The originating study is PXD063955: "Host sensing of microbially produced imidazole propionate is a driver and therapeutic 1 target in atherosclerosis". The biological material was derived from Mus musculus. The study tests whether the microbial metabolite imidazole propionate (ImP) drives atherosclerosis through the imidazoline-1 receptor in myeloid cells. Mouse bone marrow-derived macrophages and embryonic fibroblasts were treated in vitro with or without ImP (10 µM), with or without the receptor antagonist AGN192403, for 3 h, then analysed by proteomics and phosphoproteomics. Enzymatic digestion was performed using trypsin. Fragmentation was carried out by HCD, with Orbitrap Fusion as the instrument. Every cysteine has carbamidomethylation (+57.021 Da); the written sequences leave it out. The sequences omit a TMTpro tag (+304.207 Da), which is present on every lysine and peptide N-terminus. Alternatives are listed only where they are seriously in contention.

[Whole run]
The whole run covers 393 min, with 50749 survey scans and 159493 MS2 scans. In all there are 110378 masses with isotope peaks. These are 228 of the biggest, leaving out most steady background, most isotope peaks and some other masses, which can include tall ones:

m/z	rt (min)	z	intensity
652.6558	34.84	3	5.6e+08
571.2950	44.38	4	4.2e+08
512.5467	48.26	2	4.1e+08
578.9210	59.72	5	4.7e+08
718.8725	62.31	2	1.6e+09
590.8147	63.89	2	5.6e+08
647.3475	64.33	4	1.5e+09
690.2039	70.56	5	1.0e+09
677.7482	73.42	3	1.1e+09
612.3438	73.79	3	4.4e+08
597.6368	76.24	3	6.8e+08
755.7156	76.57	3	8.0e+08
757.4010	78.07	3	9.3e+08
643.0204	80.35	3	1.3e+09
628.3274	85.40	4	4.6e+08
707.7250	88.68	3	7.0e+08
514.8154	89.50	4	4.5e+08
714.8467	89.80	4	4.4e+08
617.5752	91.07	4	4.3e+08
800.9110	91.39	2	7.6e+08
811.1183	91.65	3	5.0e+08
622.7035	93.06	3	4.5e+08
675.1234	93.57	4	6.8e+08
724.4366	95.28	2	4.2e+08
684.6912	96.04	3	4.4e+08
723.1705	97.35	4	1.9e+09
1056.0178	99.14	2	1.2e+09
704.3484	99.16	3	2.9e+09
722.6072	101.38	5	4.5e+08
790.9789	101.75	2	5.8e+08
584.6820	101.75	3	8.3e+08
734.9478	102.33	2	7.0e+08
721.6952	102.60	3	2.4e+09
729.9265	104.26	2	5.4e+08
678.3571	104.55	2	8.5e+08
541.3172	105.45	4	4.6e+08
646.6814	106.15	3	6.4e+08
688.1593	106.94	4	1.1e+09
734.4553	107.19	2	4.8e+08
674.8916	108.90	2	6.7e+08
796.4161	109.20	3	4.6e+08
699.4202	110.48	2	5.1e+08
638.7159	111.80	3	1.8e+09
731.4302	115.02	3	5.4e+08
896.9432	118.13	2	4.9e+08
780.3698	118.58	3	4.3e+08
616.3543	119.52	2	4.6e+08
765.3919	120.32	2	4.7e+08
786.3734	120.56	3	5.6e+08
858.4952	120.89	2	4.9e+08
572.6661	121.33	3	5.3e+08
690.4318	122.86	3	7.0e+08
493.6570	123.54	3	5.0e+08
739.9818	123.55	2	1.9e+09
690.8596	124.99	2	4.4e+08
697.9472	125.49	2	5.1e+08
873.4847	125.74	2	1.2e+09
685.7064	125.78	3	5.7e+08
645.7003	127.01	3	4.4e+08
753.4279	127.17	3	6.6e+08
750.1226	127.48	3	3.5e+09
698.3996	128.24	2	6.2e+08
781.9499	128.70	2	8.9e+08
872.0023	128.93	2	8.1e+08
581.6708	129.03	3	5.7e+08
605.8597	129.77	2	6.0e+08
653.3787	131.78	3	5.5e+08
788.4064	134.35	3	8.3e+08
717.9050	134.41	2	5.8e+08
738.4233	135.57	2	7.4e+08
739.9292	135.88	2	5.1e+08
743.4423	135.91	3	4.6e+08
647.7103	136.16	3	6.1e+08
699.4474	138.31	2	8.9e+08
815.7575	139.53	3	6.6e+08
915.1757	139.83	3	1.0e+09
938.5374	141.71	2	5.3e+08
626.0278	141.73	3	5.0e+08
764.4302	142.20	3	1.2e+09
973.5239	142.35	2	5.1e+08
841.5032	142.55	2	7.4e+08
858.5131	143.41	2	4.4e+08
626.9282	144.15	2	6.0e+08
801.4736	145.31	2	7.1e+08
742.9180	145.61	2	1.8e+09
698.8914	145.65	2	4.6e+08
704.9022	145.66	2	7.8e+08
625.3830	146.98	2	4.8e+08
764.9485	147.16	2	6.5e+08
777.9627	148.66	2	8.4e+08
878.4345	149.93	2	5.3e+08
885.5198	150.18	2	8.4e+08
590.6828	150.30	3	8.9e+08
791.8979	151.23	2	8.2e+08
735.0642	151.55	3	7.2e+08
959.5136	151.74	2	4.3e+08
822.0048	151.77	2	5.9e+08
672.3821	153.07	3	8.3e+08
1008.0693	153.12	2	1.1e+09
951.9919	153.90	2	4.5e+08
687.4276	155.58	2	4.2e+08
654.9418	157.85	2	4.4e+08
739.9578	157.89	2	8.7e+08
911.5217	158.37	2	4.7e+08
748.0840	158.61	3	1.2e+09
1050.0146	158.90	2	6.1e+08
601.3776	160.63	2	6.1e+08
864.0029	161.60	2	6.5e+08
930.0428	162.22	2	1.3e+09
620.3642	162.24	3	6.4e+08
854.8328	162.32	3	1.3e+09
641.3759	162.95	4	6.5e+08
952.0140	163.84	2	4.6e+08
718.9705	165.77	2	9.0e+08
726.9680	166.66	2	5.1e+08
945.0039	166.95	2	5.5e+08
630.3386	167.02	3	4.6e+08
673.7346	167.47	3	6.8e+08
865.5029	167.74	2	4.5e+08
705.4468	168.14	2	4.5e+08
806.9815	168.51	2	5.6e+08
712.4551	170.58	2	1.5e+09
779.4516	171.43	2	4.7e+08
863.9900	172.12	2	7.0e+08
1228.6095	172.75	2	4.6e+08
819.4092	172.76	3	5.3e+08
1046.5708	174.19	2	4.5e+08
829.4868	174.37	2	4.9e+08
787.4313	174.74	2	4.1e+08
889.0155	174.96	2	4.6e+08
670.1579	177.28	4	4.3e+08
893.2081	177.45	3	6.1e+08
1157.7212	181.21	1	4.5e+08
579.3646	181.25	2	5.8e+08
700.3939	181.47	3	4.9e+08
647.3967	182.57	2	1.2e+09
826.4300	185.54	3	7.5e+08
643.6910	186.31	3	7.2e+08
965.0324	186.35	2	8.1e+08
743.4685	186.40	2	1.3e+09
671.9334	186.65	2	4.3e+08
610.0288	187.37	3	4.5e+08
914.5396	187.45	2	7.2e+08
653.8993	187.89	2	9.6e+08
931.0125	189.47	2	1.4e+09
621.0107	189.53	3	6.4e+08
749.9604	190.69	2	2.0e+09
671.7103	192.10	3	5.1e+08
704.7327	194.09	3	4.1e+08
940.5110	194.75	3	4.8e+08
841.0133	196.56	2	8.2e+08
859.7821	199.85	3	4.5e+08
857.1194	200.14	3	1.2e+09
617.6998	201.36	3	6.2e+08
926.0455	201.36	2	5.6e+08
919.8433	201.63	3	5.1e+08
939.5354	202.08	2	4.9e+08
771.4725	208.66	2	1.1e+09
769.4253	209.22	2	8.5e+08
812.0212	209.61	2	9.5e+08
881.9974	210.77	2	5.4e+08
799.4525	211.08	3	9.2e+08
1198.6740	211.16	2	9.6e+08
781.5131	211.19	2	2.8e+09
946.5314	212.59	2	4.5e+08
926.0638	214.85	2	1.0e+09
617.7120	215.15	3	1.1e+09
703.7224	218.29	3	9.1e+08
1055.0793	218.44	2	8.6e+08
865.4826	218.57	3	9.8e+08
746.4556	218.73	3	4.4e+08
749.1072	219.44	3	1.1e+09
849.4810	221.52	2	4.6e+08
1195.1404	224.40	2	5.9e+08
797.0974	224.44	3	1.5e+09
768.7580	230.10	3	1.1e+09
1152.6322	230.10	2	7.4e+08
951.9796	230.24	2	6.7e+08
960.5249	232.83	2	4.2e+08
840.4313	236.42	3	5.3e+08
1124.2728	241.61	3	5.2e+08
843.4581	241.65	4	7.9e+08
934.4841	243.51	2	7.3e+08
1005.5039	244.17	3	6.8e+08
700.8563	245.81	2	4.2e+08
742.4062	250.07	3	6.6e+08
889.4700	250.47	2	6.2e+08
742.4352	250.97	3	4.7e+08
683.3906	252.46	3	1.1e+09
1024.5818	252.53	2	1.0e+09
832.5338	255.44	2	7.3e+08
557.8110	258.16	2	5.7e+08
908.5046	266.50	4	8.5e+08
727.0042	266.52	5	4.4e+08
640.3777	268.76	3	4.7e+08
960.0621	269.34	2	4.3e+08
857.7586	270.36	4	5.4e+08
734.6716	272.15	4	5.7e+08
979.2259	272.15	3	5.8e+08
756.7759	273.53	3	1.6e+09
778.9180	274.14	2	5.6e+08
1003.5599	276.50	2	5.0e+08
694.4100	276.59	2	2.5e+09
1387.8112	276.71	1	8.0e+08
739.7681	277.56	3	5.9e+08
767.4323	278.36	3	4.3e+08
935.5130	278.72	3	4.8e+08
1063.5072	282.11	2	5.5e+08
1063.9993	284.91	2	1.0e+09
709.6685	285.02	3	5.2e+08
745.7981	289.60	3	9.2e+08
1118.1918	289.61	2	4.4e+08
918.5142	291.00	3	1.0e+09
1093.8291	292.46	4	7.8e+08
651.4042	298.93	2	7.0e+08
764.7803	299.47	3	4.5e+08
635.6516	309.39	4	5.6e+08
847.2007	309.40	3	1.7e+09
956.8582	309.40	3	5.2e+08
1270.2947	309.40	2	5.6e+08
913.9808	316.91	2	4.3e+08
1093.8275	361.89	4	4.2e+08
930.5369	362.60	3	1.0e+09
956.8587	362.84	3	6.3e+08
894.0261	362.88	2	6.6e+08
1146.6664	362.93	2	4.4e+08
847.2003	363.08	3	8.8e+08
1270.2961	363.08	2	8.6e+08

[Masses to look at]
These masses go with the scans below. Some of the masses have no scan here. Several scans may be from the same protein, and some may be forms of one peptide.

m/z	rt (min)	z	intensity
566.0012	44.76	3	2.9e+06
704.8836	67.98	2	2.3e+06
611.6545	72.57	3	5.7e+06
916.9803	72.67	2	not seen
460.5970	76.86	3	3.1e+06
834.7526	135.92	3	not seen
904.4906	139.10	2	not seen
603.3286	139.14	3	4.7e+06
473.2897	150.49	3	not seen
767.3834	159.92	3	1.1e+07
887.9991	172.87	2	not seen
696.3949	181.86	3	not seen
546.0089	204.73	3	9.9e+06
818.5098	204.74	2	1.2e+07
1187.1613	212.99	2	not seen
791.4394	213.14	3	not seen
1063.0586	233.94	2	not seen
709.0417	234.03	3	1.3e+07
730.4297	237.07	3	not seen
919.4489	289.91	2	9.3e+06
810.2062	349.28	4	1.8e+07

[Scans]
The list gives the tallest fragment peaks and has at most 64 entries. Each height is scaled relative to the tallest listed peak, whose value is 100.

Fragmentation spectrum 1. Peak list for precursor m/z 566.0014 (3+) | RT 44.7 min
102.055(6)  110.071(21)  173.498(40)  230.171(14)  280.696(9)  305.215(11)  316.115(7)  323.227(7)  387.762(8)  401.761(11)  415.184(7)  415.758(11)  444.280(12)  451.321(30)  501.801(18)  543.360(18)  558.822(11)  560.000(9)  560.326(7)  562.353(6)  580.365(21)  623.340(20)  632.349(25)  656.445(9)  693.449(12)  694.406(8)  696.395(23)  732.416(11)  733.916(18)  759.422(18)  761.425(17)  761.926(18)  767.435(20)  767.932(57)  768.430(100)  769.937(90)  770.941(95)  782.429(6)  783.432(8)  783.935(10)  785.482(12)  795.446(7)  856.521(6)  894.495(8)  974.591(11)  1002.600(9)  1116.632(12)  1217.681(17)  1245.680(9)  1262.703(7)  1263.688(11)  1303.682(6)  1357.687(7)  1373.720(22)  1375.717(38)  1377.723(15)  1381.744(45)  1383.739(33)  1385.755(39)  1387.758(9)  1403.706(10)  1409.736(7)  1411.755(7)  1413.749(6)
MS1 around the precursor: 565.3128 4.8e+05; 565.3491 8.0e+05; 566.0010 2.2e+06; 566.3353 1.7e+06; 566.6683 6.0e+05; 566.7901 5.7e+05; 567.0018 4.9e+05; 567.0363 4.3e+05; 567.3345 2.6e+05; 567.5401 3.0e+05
Assignment: VRIEAENEK, 0.99
Source protein: Fragile X messenger ribonucleoprotein 1 (Fmr1, P35922)
Peaks accounted for: y(1) = 451.321, y(2) = 580.365, b(8)²⁺ = 623.340, b(2)-NH3 = 543.360, b(6)²⁺ = 501.801, a(8) = 1217.681, b(4)-NH3 = 785.482, b(7) = 1116.632, b(7)²⁺ = 558.822, tag ion = 305.215, b(4)²⁺ = 401.761, precursor-H2O³⁺ = 560.000, b(2)²⁺ = 280.696, b(6) = 1002.600, b(3)-NH3 = 656.445, b(8) = 1245.680, y(3) = 694.406, y(5) = 894.495, precursor-NH3³⁺ = 560.326, b(5)-NH3 = 856.521, y(2)-H2O = 562.353, immonium E = 102.055

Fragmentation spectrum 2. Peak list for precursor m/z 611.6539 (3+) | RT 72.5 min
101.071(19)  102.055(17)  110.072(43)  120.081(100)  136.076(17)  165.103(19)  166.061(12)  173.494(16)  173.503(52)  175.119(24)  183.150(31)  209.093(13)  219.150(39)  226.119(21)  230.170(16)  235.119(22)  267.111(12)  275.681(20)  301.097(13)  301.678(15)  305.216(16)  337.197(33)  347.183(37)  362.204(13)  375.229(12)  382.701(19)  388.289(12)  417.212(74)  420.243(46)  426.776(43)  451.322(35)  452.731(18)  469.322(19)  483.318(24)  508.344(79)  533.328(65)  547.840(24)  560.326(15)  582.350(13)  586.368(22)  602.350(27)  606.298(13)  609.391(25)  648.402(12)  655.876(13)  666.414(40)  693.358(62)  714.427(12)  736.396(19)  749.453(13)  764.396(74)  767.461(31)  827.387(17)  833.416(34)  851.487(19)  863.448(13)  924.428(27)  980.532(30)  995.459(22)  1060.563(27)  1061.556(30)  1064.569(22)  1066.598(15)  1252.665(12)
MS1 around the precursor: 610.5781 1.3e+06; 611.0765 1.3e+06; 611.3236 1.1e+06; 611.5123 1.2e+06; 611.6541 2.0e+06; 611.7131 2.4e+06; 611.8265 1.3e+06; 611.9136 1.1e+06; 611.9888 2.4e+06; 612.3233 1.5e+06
Assignment: DICACAATGTGK, 0.99
Source protein: Probable ATP-dependent RNA helicase DDX27 (Ddx27, Q921N6)
Peaks accounted for: y(2) = 508.344, b(4) = 764.396, b(2) = 533.328, b(3) = 693.358, b(1) = 420.243, y(4) = 666.414, y(1) = 451.322, y(5) = 767.461, b(5) = 924.428, y(3) = 609.391, b(6) = 995.459, tag ion = 305.216, y(5)-H2O = 749.453, y(4)-H2O = 648.402, y(5)-H2O²⁺ = 375.229

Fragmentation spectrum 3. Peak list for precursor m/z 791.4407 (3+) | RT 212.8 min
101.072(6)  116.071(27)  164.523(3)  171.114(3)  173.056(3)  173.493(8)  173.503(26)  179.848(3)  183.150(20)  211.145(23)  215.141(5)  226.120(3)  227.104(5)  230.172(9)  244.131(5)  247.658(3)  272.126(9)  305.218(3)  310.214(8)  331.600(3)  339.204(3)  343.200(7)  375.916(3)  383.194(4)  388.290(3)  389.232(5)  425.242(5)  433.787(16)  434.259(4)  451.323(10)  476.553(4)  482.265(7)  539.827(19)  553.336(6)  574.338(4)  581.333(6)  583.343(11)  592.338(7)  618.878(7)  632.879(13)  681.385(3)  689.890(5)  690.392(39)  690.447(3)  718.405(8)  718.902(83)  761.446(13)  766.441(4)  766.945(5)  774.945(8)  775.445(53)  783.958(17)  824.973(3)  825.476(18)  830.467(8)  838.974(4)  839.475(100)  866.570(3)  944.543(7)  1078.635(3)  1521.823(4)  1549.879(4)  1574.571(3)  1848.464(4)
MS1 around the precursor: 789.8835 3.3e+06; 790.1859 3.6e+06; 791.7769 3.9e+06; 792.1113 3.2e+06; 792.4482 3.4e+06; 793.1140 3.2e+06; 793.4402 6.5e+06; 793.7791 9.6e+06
Assignment: EKPDSVDGLQPLVNGVP, 0.90
Source protein: Fragile X messenger ribonucleoprotein 1 (Fmr1, P35922)
Peaks accounted for: b(10)²⁺ = 839.475, b(8)²⁺ = 718.902, b(9)²⁺ = 775.445, b(7)²⁺ = 690.392, y(1) = 116.071, int(PL) = 211.145, int(PL-CO) = 183.150, b(4)²⁺ = 539.827, b(2)²⁺ = 433.787, b(6)²⁺ = 632.879, b(5)²⁺ = 583.343, int(VDG) = 272.126, b(10)-H2O²⁺ = 830.467, int(PLV) = 310.214, b(12)²⁺ = 944.543, immonium Q = 101.072, y(6)-NH3 = 581.333, y(2) = 215.141, b(9)-H2O²⁺ M+1 = 766.945, b(1) = 434.259, b(5)-H2O²⁺ = 574.338, b(9)-H2O²⁺ = 766.441, b(9) = 1549.879, b(7)-H2O²⁺ = 681.385, int(QP) = 226.120, int(GL) = 171.114, b(2) = 866.570, int(LQP) = 339.204, tag ion = 305.218, int(DG) = 173.056

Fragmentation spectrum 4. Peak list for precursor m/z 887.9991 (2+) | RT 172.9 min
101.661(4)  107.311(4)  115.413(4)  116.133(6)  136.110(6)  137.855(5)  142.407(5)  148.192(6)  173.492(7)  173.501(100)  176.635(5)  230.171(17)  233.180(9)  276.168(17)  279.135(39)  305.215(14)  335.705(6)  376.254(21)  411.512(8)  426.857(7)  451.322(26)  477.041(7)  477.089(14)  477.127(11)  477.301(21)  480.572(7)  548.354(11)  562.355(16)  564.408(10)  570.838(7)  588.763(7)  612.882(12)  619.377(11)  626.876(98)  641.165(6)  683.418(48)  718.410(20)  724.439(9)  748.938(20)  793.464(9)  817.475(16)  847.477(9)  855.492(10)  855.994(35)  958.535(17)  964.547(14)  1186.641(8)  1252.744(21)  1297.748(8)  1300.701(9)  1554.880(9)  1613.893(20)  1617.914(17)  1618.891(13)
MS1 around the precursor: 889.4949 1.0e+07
Assignment: AVNEVFSCIK, 0.90
Source protein: F-box only protein 38 (Fbxo38, Q8BMI0)
Peaks accounted for: y(1) = 451.322, b(1) = 376.254, b(4) = 718.410, y(5) = 958.535, b(5) = 817.475, tag ion = 305.215, b(6) = 964.547, y(2) = 564.408, y(3) = 724.439, y(4)-H2O = 793.464, y(8) = 1300.701, y(7) = 1186.641

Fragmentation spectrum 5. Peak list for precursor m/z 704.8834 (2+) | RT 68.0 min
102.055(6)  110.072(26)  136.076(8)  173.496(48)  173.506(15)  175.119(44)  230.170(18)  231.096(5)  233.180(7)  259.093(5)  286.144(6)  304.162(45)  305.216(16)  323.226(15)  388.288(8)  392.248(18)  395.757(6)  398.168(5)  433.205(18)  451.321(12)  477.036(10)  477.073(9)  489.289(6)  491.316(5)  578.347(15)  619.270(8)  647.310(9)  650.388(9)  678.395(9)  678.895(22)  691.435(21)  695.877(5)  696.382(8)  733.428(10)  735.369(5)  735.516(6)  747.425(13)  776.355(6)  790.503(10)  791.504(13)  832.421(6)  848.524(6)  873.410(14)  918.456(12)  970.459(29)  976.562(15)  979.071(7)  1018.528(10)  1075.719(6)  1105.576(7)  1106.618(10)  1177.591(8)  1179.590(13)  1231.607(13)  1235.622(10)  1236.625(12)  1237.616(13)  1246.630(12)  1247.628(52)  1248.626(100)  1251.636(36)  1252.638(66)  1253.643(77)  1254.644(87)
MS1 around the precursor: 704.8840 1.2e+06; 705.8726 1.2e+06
Assignment: SVSLVGEEER, 0.99
Source protein: Probable ATP-dependent RNA helicase DDX27 (Ddx27, Q921N6)
Peaks accounted for: y(2) = 304.162, y(1) = 175.119, b(4) = 691.435, y(3) = 433.205, b(1) = 392.248, tag ion = 305.216, b(3) = 578.347, b(7) = 976.562, y(8) = 918.456, b(5) = 790.503, y(5) = 619.270, precursor-H2O²⁺ M+1 = 696.382, immonium E = 102.055, precursor-H2O²⁺ = 695.877, b(2) = 491.316

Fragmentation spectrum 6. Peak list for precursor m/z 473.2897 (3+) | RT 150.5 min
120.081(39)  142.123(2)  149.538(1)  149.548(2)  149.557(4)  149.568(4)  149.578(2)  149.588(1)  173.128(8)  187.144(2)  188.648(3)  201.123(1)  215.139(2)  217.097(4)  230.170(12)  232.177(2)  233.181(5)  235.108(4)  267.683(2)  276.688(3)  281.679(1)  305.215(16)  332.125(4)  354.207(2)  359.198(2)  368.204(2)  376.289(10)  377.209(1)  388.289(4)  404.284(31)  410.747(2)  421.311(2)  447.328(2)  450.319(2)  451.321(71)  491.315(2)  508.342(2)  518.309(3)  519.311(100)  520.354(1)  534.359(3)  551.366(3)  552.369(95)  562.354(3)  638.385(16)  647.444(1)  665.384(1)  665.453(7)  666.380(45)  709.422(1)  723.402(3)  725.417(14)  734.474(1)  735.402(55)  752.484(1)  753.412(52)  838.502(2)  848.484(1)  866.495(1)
Assignment: VDFSITK, 0.98
Source protein: Transformer-2 protein homolog beta (Tra2b, P62996)
Peaks accounted for: b(2) = 519.311, y(2) = 552.369, y(1) = 451.321, b(4)-H2O = 735.402, b(4) = 753.412, b(3) = 666.380, immonium F = 120.081, b(1) = 404.284, tag ion = 305.215, a(3) = 638.385, a(4) = 725.417, a(1) = 376.289, int(SI-CO) = 173.128, y(3) = 665.453, int(FS-H2O) = 217.097, int(FS) = 235.108, y(2)-H2O = 534.359, y(2)²⁺ = 276.688, int(IT-CO) = 187.144, a(2) = 491.315, a(5) = 838.502, y(2)-H2O²⁺ = 267.683, int(IT) = 215.139, y(3)-H2O = 647.444, b(5)-H2O = 848.484, b(5) = 866.495, y(4) = 752.484, y(4)-H2O = 734.474, int(SI) = 201.123

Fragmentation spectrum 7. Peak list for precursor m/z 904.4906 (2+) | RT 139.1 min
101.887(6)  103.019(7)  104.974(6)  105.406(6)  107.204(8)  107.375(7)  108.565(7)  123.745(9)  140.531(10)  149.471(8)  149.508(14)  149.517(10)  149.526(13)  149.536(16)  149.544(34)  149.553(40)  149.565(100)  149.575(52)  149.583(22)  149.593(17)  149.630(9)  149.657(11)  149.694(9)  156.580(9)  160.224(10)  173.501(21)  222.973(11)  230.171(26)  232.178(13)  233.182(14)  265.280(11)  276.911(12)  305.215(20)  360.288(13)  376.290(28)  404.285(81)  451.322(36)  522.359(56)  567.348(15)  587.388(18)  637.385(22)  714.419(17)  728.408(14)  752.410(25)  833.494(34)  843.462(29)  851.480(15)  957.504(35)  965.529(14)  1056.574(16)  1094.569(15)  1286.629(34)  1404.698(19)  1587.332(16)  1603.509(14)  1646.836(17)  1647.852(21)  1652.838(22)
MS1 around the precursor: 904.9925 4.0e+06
Assignment: VYFENVDDAK, 0.99
Source protein: Transformer-2 protein homolog beta (Tra2b, P62996)
Peaks accounted for: b(1) = 404.285, y(2) = 522.359, y(1) = 451.322, b(5) = 957.504, b(8) = 1286.629, b(4) = 843.462, a(1) = 376.290, y(4) = 752.410, y(3) = 637.385, tag ion = 305.215, y(9) = 1404.698, b(3) = 714.419, b(6) = 1056.574, b(2) = 567.348, y(5) = 851.480, y(7) = 1094.569, y(6) = 965.529

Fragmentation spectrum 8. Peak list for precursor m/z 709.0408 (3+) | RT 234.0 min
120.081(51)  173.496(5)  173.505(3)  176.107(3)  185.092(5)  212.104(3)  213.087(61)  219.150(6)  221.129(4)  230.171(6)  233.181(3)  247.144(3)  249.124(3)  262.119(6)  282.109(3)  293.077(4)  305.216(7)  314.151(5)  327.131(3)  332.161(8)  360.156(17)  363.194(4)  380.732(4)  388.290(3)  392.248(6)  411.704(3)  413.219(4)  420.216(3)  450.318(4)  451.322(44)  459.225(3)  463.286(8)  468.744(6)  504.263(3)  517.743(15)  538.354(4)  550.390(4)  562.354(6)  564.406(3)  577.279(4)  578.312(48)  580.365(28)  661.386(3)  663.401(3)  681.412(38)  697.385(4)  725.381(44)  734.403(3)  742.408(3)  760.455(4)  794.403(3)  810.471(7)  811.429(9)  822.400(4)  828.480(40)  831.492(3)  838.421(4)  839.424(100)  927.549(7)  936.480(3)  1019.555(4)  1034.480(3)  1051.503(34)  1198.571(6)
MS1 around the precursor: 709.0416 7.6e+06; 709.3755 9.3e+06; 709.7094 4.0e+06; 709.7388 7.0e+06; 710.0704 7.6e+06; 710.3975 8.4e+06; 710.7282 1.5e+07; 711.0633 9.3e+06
Assignment: SADFNPDFVFTEK, 0.99
Source protein: Probable ATP-dependent RNA helicase DDX27 (Ddx27, Q921N6)
Peaks accounted for: b(5) = 839.424, int(PD) = 213.087, immonium F = 120.081, b(3) = 578.312, y(1) = 451.322, b(4) = 725.381, y(4) = 828.480, y(3) = 681.412, b(7) = 1051.503, y(2) = 580.365, int(PDF) = 360.156, a(5) = 811.429, b(2) = 463.286, y(4)-H2O = 810.471, tag ion = 305.216, y(5) = 927.549, b(1) = 392.248, int(FV-CO) = 219.150, b(8) = 1198.571, y(2)-H2O = 562.354, int(FN) = 262.119, int(PD-CO) = 185.092, b(5)-NH3 = 822.400, int(FT-CO) = 221.129, a(4) = 697.385, int(FV) = 247.144, int(NPD) = 327.131, int(PDFV) = 459.225, b(6) = 936.480, int(FT) = 249.124, int(NP) = 212.104, y(3)-H2O = 663.401, b(7)-NH3 = 1034.480

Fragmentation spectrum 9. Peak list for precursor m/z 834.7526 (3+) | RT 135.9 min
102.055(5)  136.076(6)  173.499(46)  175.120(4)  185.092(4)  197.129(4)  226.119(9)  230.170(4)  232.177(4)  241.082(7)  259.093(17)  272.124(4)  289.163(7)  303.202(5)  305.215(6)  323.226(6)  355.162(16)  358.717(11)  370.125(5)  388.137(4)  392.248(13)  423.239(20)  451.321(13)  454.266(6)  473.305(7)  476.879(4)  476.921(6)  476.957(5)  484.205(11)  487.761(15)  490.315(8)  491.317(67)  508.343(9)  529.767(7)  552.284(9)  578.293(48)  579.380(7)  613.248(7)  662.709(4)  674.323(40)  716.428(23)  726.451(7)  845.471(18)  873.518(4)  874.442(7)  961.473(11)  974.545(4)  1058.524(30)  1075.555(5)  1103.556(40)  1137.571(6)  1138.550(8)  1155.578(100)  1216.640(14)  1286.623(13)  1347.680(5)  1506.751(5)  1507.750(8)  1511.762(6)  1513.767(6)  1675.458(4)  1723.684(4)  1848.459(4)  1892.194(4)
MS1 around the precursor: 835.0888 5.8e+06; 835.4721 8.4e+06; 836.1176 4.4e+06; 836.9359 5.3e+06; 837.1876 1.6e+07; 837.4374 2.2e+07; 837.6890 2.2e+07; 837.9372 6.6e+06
Assignment: SVPQEEEIMPPSSLPSNNSR, 0.99
Source protein: Fragile X messenger ribonucleoprotein 1 (Fmr1, P35922)
Peaks accounted for: y(11) = 1155.578, b(2) = 491.317, y(11)²⁺ = 578.293, y(6) = 674.323, b(7) = 1103.556, y(10) = 1058.524, b(4) = 716.428, b(5) = 845.471, int(EE) = 259.093, int(PQE) = 355.162, b(8) = 1216.640, y(12) = 1286.623, b(1) = 392.248, int(PQEE) = 484.205, y(9) = 961.473, int(PQ) = 226.119, y(11)-NH3 = 1138.550, b(2)-H2O = 473.305, int(EE-H2O) = 241.082, y(8) = 874.442, int(PQEEE) = 613.248, y(10)²⁺ = 529.767, y(11)-H2O = 1137.571, tag ion = 305.215, immonium E = 102.055, b(9) = 1347.680, int(EEE-H2O) = 370.125, a(7) = 1075.555, int(VP) = 197.129, y(1) = 175.120, int(PS) = 185.092, int(EEE) = 388.137, int(PSS) = 272.124

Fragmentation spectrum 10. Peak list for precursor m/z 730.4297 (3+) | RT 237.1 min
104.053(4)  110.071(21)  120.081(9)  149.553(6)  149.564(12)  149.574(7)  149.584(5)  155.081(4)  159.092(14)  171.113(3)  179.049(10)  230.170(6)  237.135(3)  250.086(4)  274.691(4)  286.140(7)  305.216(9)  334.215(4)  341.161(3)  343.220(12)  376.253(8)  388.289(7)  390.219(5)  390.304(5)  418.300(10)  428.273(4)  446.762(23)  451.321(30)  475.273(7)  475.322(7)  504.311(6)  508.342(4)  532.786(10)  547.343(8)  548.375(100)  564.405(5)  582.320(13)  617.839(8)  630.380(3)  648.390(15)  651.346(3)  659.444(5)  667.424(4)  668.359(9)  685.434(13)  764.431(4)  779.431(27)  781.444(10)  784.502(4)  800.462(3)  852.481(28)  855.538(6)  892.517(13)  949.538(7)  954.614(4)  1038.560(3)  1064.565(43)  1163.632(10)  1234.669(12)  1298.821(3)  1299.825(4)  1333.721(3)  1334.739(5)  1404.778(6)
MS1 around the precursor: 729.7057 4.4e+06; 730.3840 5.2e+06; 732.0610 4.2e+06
Assignment: IETMLGDVAVAVHPK picked at isotope +1, 0.90
Source protein: Valine--tRNA ligase (Vars1, Q9Z1Q9)
Peaks accounted for: y(2) = 548.375, b(7) = 1064.565, y(1) = 451.321, b(4) = 779.431, immonium H = 110.071, b(3) = 648.390, y(3) = 685.434, b(5) = 892.517, b(9) = 1234.669, y(3)²⁺ = 343.220, b(1) = 418.300, b(8) = 1163.632, tag ion = 305.216, b(2) = 547.343, int(LGD) = 286.140, b(6) = 949.538, y(5) = 855.538, b(11) = 1404.778, a(1) = 390.304, y(2)²⁺ = 274.691, y(6) = 954.614, y(4) = 784.502, immonium M = 104.053, y(3)-H2O = 667.424, y(5)²⁺ = 428.273, int(LG) = 171.113, int(VH) = 237.135, b(3)-H2O = 630.380

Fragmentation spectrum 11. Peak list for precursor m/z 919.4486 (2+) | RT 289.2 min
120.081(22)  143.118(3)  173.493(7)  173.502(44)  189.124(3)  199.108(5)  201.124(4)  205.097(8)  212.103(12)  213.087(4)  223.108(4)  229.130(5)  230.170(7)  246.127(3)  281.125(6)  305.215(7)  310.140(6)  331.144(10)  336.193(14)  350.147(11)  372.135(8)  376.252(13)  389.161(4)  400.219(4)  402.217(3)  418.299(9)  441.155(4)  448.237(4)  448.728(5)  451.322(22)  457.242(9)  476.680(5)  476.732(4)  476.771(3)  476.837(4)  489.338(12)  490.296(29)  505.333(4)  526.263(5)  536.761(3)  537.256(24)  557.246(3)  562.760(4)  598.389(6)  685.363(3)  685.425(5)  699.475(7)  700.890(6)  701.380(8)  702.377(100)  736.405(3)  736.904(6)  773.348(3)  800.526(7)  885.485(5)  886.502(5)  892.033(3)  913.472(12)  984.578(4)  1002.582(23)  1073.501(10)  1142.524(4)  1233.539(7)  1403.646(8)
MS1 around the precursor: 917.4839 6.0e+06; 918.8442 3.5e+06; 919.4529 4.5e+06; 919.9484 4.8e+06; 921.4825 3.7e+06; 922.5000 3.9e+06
Assignment: ANPDPNCCLGVFGL, 0.99
Source protein: Transformer-2 protein homolog beta (Tra2b, P62996)
Peaks accounted for: b(4) = 702.377, b(2) = 490.296, immonium F = 120.081, y(3) = 336.193, b(1) = 376.252, b(6) = 913.472, int(CLG) = 331.144, b(7) = 1073.501, b(10) = 1403.646, int(PNC) = 372.135, tag ion = 305.215, b(8) = 1233.539, int(PDP) = 310.140, y(2) = 189.124

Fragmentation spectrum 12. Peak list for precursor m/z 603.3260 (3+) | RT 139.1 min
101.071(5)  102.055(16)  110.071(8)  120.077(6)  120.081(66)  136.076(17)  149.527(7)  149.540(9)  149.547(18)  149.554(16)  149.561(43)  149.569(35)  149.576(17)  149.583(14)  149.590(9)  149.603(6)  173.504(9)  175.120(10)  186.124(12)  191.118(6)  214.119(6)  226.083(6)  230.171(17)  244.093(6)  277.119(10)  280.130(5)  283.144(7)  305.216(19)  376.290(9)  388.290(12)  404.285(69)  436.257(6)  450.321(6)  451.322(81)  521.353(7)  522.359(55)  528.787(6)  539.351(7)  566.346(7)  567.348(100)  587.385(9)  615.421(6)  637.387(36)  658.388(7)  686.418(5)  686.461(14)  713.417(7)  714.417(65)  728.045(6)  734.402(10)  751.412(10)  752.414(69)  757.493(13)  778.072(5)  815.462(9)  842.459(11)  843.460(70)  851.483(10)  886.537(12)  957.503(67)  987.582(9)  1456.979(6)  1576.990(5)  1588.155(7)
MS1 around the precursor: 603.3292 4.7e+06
Same neutral mass as scan 7, in a different charge state and at about the same time. Shared peaks include scan 7's b(3), b(4), b(5), y(1), y(2), y(3), y(4) and y(5).
Assignment: VYFENVDDAK, 0.99
Source protein: Transformer-2 protein homolog beta (Tra2b, P62996)
Peaks accounted for: b(2) = 567.348, y(1) = 451.322, b(4) = 843.460, y(4) = 752.414, b(1) = 404.285, b(5) = 957.503, immonium F = 120.081, b(3) = 714.417, y(2) = 522.359, y(3) = 637.387, tag ion = 305.216, immonium Y = 136.076, immonium E = 102.055, int(NV-CO) = 186.124, y(4)-H2O = 734.402, int(FE) = 277.119, y(5) = 851.483, a(1) = 376.290, a(4) = 815.462, a(2) = 539.351, int(NV) = 214.119, int(EN) = 244.093, int(EN-H2O) = 226.083, a(3) = 686.418

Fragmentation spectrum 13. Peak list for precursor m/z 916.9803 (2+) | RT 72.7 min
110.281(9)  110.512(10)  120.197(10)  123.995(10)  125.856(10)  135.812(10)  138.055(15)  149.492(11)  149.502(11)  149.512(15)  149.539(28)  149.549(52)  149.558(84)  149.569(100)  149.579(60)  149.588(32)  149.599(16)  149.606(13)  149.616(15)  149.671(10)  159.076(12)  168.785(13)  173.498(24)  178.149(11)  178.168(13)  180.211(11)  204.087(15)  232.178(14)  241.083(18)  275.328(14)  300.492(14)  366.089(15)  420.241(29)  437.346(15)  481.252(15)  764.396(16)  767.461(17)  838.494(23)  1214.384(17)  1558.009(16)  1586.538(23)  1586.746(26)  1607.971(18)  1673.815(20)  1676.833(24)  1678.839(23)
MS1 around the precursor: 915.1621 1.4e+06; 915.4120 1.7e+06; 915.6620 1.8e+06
The same neutral mass as scan 2, in a different charge state and at about the same time. The peaks in common include that scan's b(1), b(4) and y(5).
Assignment: DICACAATGTGK, 0.90
Source protein: Probable ATP-dependent RNA helicase DDX27 (Ddx27, Q921N6)
Peaks accounted for: b(1) = 420.241, y(6) = 838.494, y(5) = 767.461, b(4) = 764.396

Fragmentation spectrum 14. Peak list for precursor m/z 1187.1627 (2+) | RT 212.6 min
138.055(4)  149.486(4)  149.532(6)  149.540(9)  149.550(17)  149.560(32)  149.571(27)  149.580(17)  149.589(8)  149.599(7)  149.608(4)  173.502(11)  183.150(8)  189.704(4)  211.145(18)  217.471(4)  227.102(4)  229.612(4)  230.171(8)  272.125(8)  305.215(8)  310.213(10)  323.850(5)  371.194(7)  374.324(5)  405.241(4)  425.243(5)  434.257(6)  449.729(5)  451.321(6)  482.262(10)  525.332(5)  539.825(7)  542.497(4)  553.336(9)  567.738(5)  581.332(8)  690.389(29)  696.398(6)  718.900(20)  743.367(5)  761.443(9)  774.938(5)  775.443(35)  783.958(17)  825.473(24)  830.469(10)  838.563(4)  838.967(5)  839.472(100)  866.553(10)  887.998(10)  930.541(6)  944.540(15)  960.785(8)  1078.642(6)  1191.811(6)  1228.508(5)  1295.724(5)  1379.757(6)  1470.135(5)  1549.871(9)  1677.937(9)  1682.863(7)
Relative to scan 3, this peptide measures about 1.01 Da heavier. Recurring here: scan 3's b(1), b(2), b(8)²⁺, b(9), b(9)²⁺, b(10)²⁺ and b(12)²⁺.
Assignment: EKPDSVDGLQPLVN(deam)GVP, 0.90
Source protein: Fragile X messenger ribonucleoprotein 1 (Fmr1, P35922)
Peaks accounted for: b(10)²⁺ = 839.472, b(9)²⁺ = 775.443, b(8)²⁺ = 718.900, b(12)²⁺ = 944.540, int(PLVN(deam)G) = 482.262, int(PLV) = 310.213, b(10)-H2O²⁺ = 830.469, b(11)²⁺ = 887.998, b(2) = 866.553, b(9) = 1549.871, b(10) = 1677.937, tag ion = 305.215, int(VDG) = 272.125, int(PLVN(deam)GV) = 581.332, int(VN(deam)GV) = 371.194, y(7) = 696.398, b(7) = 1379.757, b(4) = 1078.642, b(1) = 434.257, int(PLVN(deam)) = 425.243, a(2) = 838.563

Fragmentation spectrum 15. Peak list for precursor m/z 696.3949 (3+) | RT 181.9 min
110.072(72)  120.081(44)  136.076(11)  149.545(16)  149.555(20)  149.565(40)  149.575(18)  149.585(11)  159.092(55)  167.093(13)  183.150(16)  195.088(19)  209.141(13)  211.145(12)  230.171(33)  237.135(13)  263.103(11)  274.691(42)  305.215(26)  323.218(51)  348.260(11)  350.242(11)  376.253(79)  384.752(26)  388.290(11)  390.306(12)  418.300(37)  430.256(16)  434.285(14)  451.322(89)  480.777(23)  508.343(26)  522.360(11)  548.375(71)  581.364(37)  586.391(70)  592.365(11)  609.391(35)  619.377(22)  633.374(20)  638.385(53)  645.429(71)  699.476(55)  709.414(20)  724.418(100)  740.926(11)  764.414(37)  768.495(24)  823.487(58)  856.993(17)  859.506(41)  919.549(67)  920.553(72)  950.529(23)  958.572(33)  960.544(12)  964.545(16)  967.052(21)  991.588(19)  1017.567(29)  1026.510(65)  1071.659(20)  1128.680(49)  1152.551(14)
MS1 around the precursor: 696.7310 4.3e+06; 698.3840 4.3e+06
Assignment: LYGPTNFAPIINHVAR, 0.90
Source protein: Copine-1 (Cpne1, Q8C166)
Peaks accounted for: y(8) M+1 = 920.553, immonium H = 110.072, y(8) = 919.549, b(3) = 638.385, immonium F = 120.081, b(2) = 581.364, b(1) = 418.300, tag ion = 305.215, b(6) = 950.529, y(6) = 709.414, a(1) = 390.306, immonium Y = 136.076

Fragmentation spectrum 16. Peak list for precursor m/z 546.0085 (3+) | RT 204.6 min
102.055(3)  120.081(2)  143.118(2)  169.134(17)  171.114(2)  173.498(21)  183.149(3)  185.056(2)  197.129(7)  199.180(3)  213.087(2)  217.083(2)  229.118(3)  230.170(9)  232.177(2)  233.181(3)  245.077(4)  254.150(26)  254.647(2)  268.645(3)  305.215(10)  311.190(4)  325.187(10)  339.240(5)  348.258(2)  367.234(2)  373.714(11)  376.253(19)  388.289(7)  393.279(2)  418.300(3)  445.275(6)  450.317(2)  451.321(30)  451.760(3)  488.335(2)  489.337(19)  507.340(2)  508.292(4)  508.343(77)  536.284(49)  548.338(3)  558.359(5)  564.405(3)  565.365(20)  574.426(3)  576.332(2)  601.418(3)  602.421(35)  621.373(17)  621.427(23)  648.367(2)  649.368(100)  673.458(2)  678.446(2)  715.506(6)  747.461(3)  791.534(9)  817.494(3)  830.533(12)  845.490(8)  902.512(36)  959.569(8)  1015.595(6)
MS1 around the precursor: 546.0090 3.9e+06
Assignment: ACIPVGLLGK, 0.99
Source protein: Probable ATP-dependent RNA helicase DDX27 (Ddx27, Q921N6)
Peaks accounted for: b(3) = 649.368, y(2) = 508.343, b(2) = 536.284, b(6) = 902.512, y(1) = 451.321, int(PVG) = 254.150, y(3) = 621.427, b(1) = 376.253, a(3) = 621.373, int(PV-CO) = 169.134, tag ion = 305.215, y(5) = 791.534, b(5) = 845.490, int(PV) = 197.129, b(7) = 1015.595, a(2) = 508.292, a(5) = 817.494, int(GL-CO) = 143.118, int(IPVG) = 367.234, int(GL) = 171.114, a(1) = 348.258

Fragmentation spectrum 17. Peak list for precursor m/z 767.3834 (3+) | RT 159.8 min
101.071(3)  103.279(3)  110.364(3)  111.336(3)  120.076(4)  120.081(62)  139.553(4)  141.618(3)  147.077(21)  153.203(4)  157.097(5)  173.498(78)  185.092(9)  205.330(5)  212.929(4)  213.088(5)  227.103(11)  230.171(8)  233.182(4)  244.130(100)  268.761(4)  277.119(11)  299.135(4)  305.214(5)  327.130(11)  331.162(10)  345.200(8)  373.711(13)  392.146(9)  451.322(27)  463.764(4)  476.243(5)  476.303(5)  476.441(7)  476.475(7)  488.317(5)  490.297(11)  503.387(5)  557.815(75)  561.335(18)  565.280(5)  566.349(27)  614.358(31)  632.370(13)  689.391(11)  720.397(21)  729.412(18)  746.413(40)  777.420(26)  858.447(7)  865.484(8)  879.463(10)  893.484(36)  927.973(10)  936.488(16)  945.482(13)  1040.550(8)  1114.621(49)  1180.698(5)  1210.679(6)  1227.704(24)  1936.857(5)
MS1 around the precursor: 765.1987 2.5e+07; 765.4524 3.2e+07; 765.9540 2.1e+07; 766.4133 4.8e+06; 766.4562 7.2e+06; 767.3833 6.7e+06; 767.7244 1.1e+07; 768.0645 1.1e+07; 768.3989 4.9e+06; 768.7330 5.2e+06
Assignment: GQAAGGFFEDASEYDK, 0.99
Source protein: Probable ATP-dependent RNA helicase DDX27 (Ddx27, Q921N6)
Peaks accounted for: immonium F = 120.081, b(6) = 746.413, b(7) = 893.484, b(4)-H2O = 614.358, y(1) = 451.322, y(2) = 566.349, y(3) = 729.412, b(3) = 561.335, y(5) = 945.482, b(4) = 632.370, b(2) = 490.297, b(5) = 689.391, int(FED) = 392.146, a(7) = 865.484, b(8) = 1040.550, y(4) = 858.447, tag ion = 305.214, immonium Q = 101.071

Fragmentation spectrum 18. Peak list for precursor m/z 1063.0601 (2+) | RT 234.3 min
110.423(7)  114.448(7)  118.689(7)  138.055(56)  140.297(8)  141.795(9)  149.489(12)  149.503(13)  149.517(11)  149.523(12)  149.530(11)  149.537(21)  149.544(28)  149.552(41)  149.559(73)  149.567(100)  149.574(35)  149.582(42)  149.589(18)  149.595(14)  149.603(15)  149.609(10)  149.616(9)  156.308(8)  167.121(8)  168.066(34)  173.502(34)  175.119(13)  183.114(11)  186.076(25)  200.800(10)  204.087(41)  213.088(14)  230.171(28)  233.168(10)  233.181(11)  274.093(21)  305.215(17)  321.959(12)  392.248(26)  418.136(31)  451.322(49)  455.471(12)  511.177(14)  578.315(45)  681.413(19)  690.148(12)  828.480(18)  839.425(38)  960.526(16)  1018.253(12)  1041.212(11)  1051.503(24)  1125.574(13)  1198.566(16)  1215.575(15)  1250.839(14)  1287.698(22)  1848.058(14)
The same neutral mass as scan 8, in a different charge state and at about the same time. The peaks in common include scan 8's b(1), b(3), b(5), b(7), b(8), y(1), y(3) and y(4).
Assignment: SADFNPDFVFTEK, 0.99
Source protein: Probable ATP-dependent RNA helicase DDX27 (Ddx27, Q921N6)
Peaks accounted for: y(1) = 451.322, b(3) = 578.315, b(5) = 839.425, b(1) = 392.248, b(7) = 1051.503, y(3) = 681.413, y(4) = 828.480, tag ion = 305.215, b(8) = 1198.566

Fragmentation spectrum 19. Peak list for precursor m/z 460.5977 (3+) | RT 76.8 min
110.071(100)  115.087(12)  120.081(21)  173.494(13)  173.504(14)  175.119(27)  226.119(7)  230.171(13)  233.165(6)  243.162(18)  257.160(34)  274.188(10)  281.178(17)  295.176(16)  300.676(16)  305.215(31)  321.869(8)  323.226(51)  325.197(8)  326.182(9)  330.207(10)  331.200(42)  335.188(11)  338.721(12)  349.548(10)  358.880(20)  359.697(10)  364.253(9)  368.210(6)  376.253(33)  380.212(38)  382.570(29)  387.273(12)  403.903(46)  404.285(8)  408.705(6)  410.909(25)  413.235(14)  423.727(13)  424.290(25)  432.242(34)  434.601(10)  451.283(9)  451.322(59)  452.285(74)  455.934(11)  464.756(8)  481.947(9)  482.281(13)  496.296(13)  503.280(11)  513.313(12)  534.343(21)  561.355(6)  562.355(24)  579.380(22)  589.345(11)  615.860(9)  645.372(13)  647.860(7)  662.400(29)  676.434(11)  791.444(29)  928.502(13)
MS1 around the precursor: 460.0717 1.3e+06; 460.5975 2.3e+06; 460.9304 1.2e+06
Assignment: FHEQFIVR, 0.99
Source protein: Fragile X messenger ribonucleoprotein 1 (Fmr1, P35922)
Peaks accounted for: immonium H = 110.071, b(1) = 452.285, y(2)-NH3 = 257.160, tag ion = 305.215, y(5) = 662.400, y(6) = 791.444, y(1) = 175.119, a(1) = 424.290, immonium F = 120.081, y(4) = 534.343, b(2)²⁺ = 295.176, b(4)²⁺ = 423.727, y(5)-NH3 = 645.372, y(7) = 928.502, y(3) = 387.273, b(2) = 589.345, b(3)²⁺ = 359.697, y(2) = 274.188, y(7)²⁺ = 464.756, a(2) = 561.355

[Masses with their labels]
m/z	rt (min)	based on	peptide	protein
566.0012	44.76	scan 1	VRIEAENEK	Fmr1
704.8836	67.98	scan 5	SVSLVGEEER	Ddx27
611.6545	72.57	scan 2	DICACAATGTGK	Ddx27
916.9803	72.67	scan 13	DICACAATGTGK	Ddx27
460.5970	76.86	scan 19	FHEQFIVR	Fmr1
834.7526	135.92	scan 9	SVPQEEEIMPPSSLPSNNSR	Fmr1
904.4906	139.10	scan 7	VYFENVDDAK	Tra2b
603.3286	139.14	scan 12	VYFENVDDAK	Tra2b
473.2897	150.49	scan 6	VDFSITK	Tra2b
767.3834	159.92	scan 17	GQAAGGFFEDASEYDK	Ddx27
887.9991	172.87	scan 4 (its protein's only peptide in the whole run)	AVNEVFSCIK	Fbxo38 (rests on one peptide)
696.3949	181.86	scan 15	LYGPTNFAPIINHVAR	Cpne1
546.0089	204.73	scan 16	ACIPVGLLGK	Ddx27
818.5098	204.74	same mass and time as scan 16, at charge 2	ACIPVGLLGK	Ddx27
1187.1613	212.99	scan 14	EKPDSVDGLQPLVN(deam)GVP	Fmr1
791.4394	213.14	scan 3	EKPDSVDGLQPLVNGVP	Fmr1
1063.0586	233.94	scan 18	SADFNPDFVFTEK	Ddx27
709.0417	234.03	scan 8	SADFNPDFVFTEK	Ddx27
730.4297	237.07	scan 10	IETMLGDVAVAVHPK picked at isotope +1	Vars1
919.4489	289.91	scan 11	ANPDPNCCLGVFGL	Tra2b
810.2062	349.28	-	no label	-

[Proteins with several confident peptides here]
- Scans 1, 3, 9, 14 and 19: 4 peptides of Fragile X messenger ribonucleoprotein 1 (Fmr1, P35922). These scans cover residues 219-226, 316-344 and 598-614 of its 614 residues.
- Scans 2, 5, 8, 13, 16, 17 and 18: 5 peptides of Probable ATP-dependent RNA helicase DDX27 (Ddx27, Q921N6). These scans cover residues 48-60, 167-182, 213-234 and 529-538 of its 760 residues.
- Scans 6, 7, 11 and 12: 3 peptides of Transformer-2 protein homolog beta (Tra2b, P62996). These scans cover residues 112-125, 164-173 and 191-197 of its 288 residues.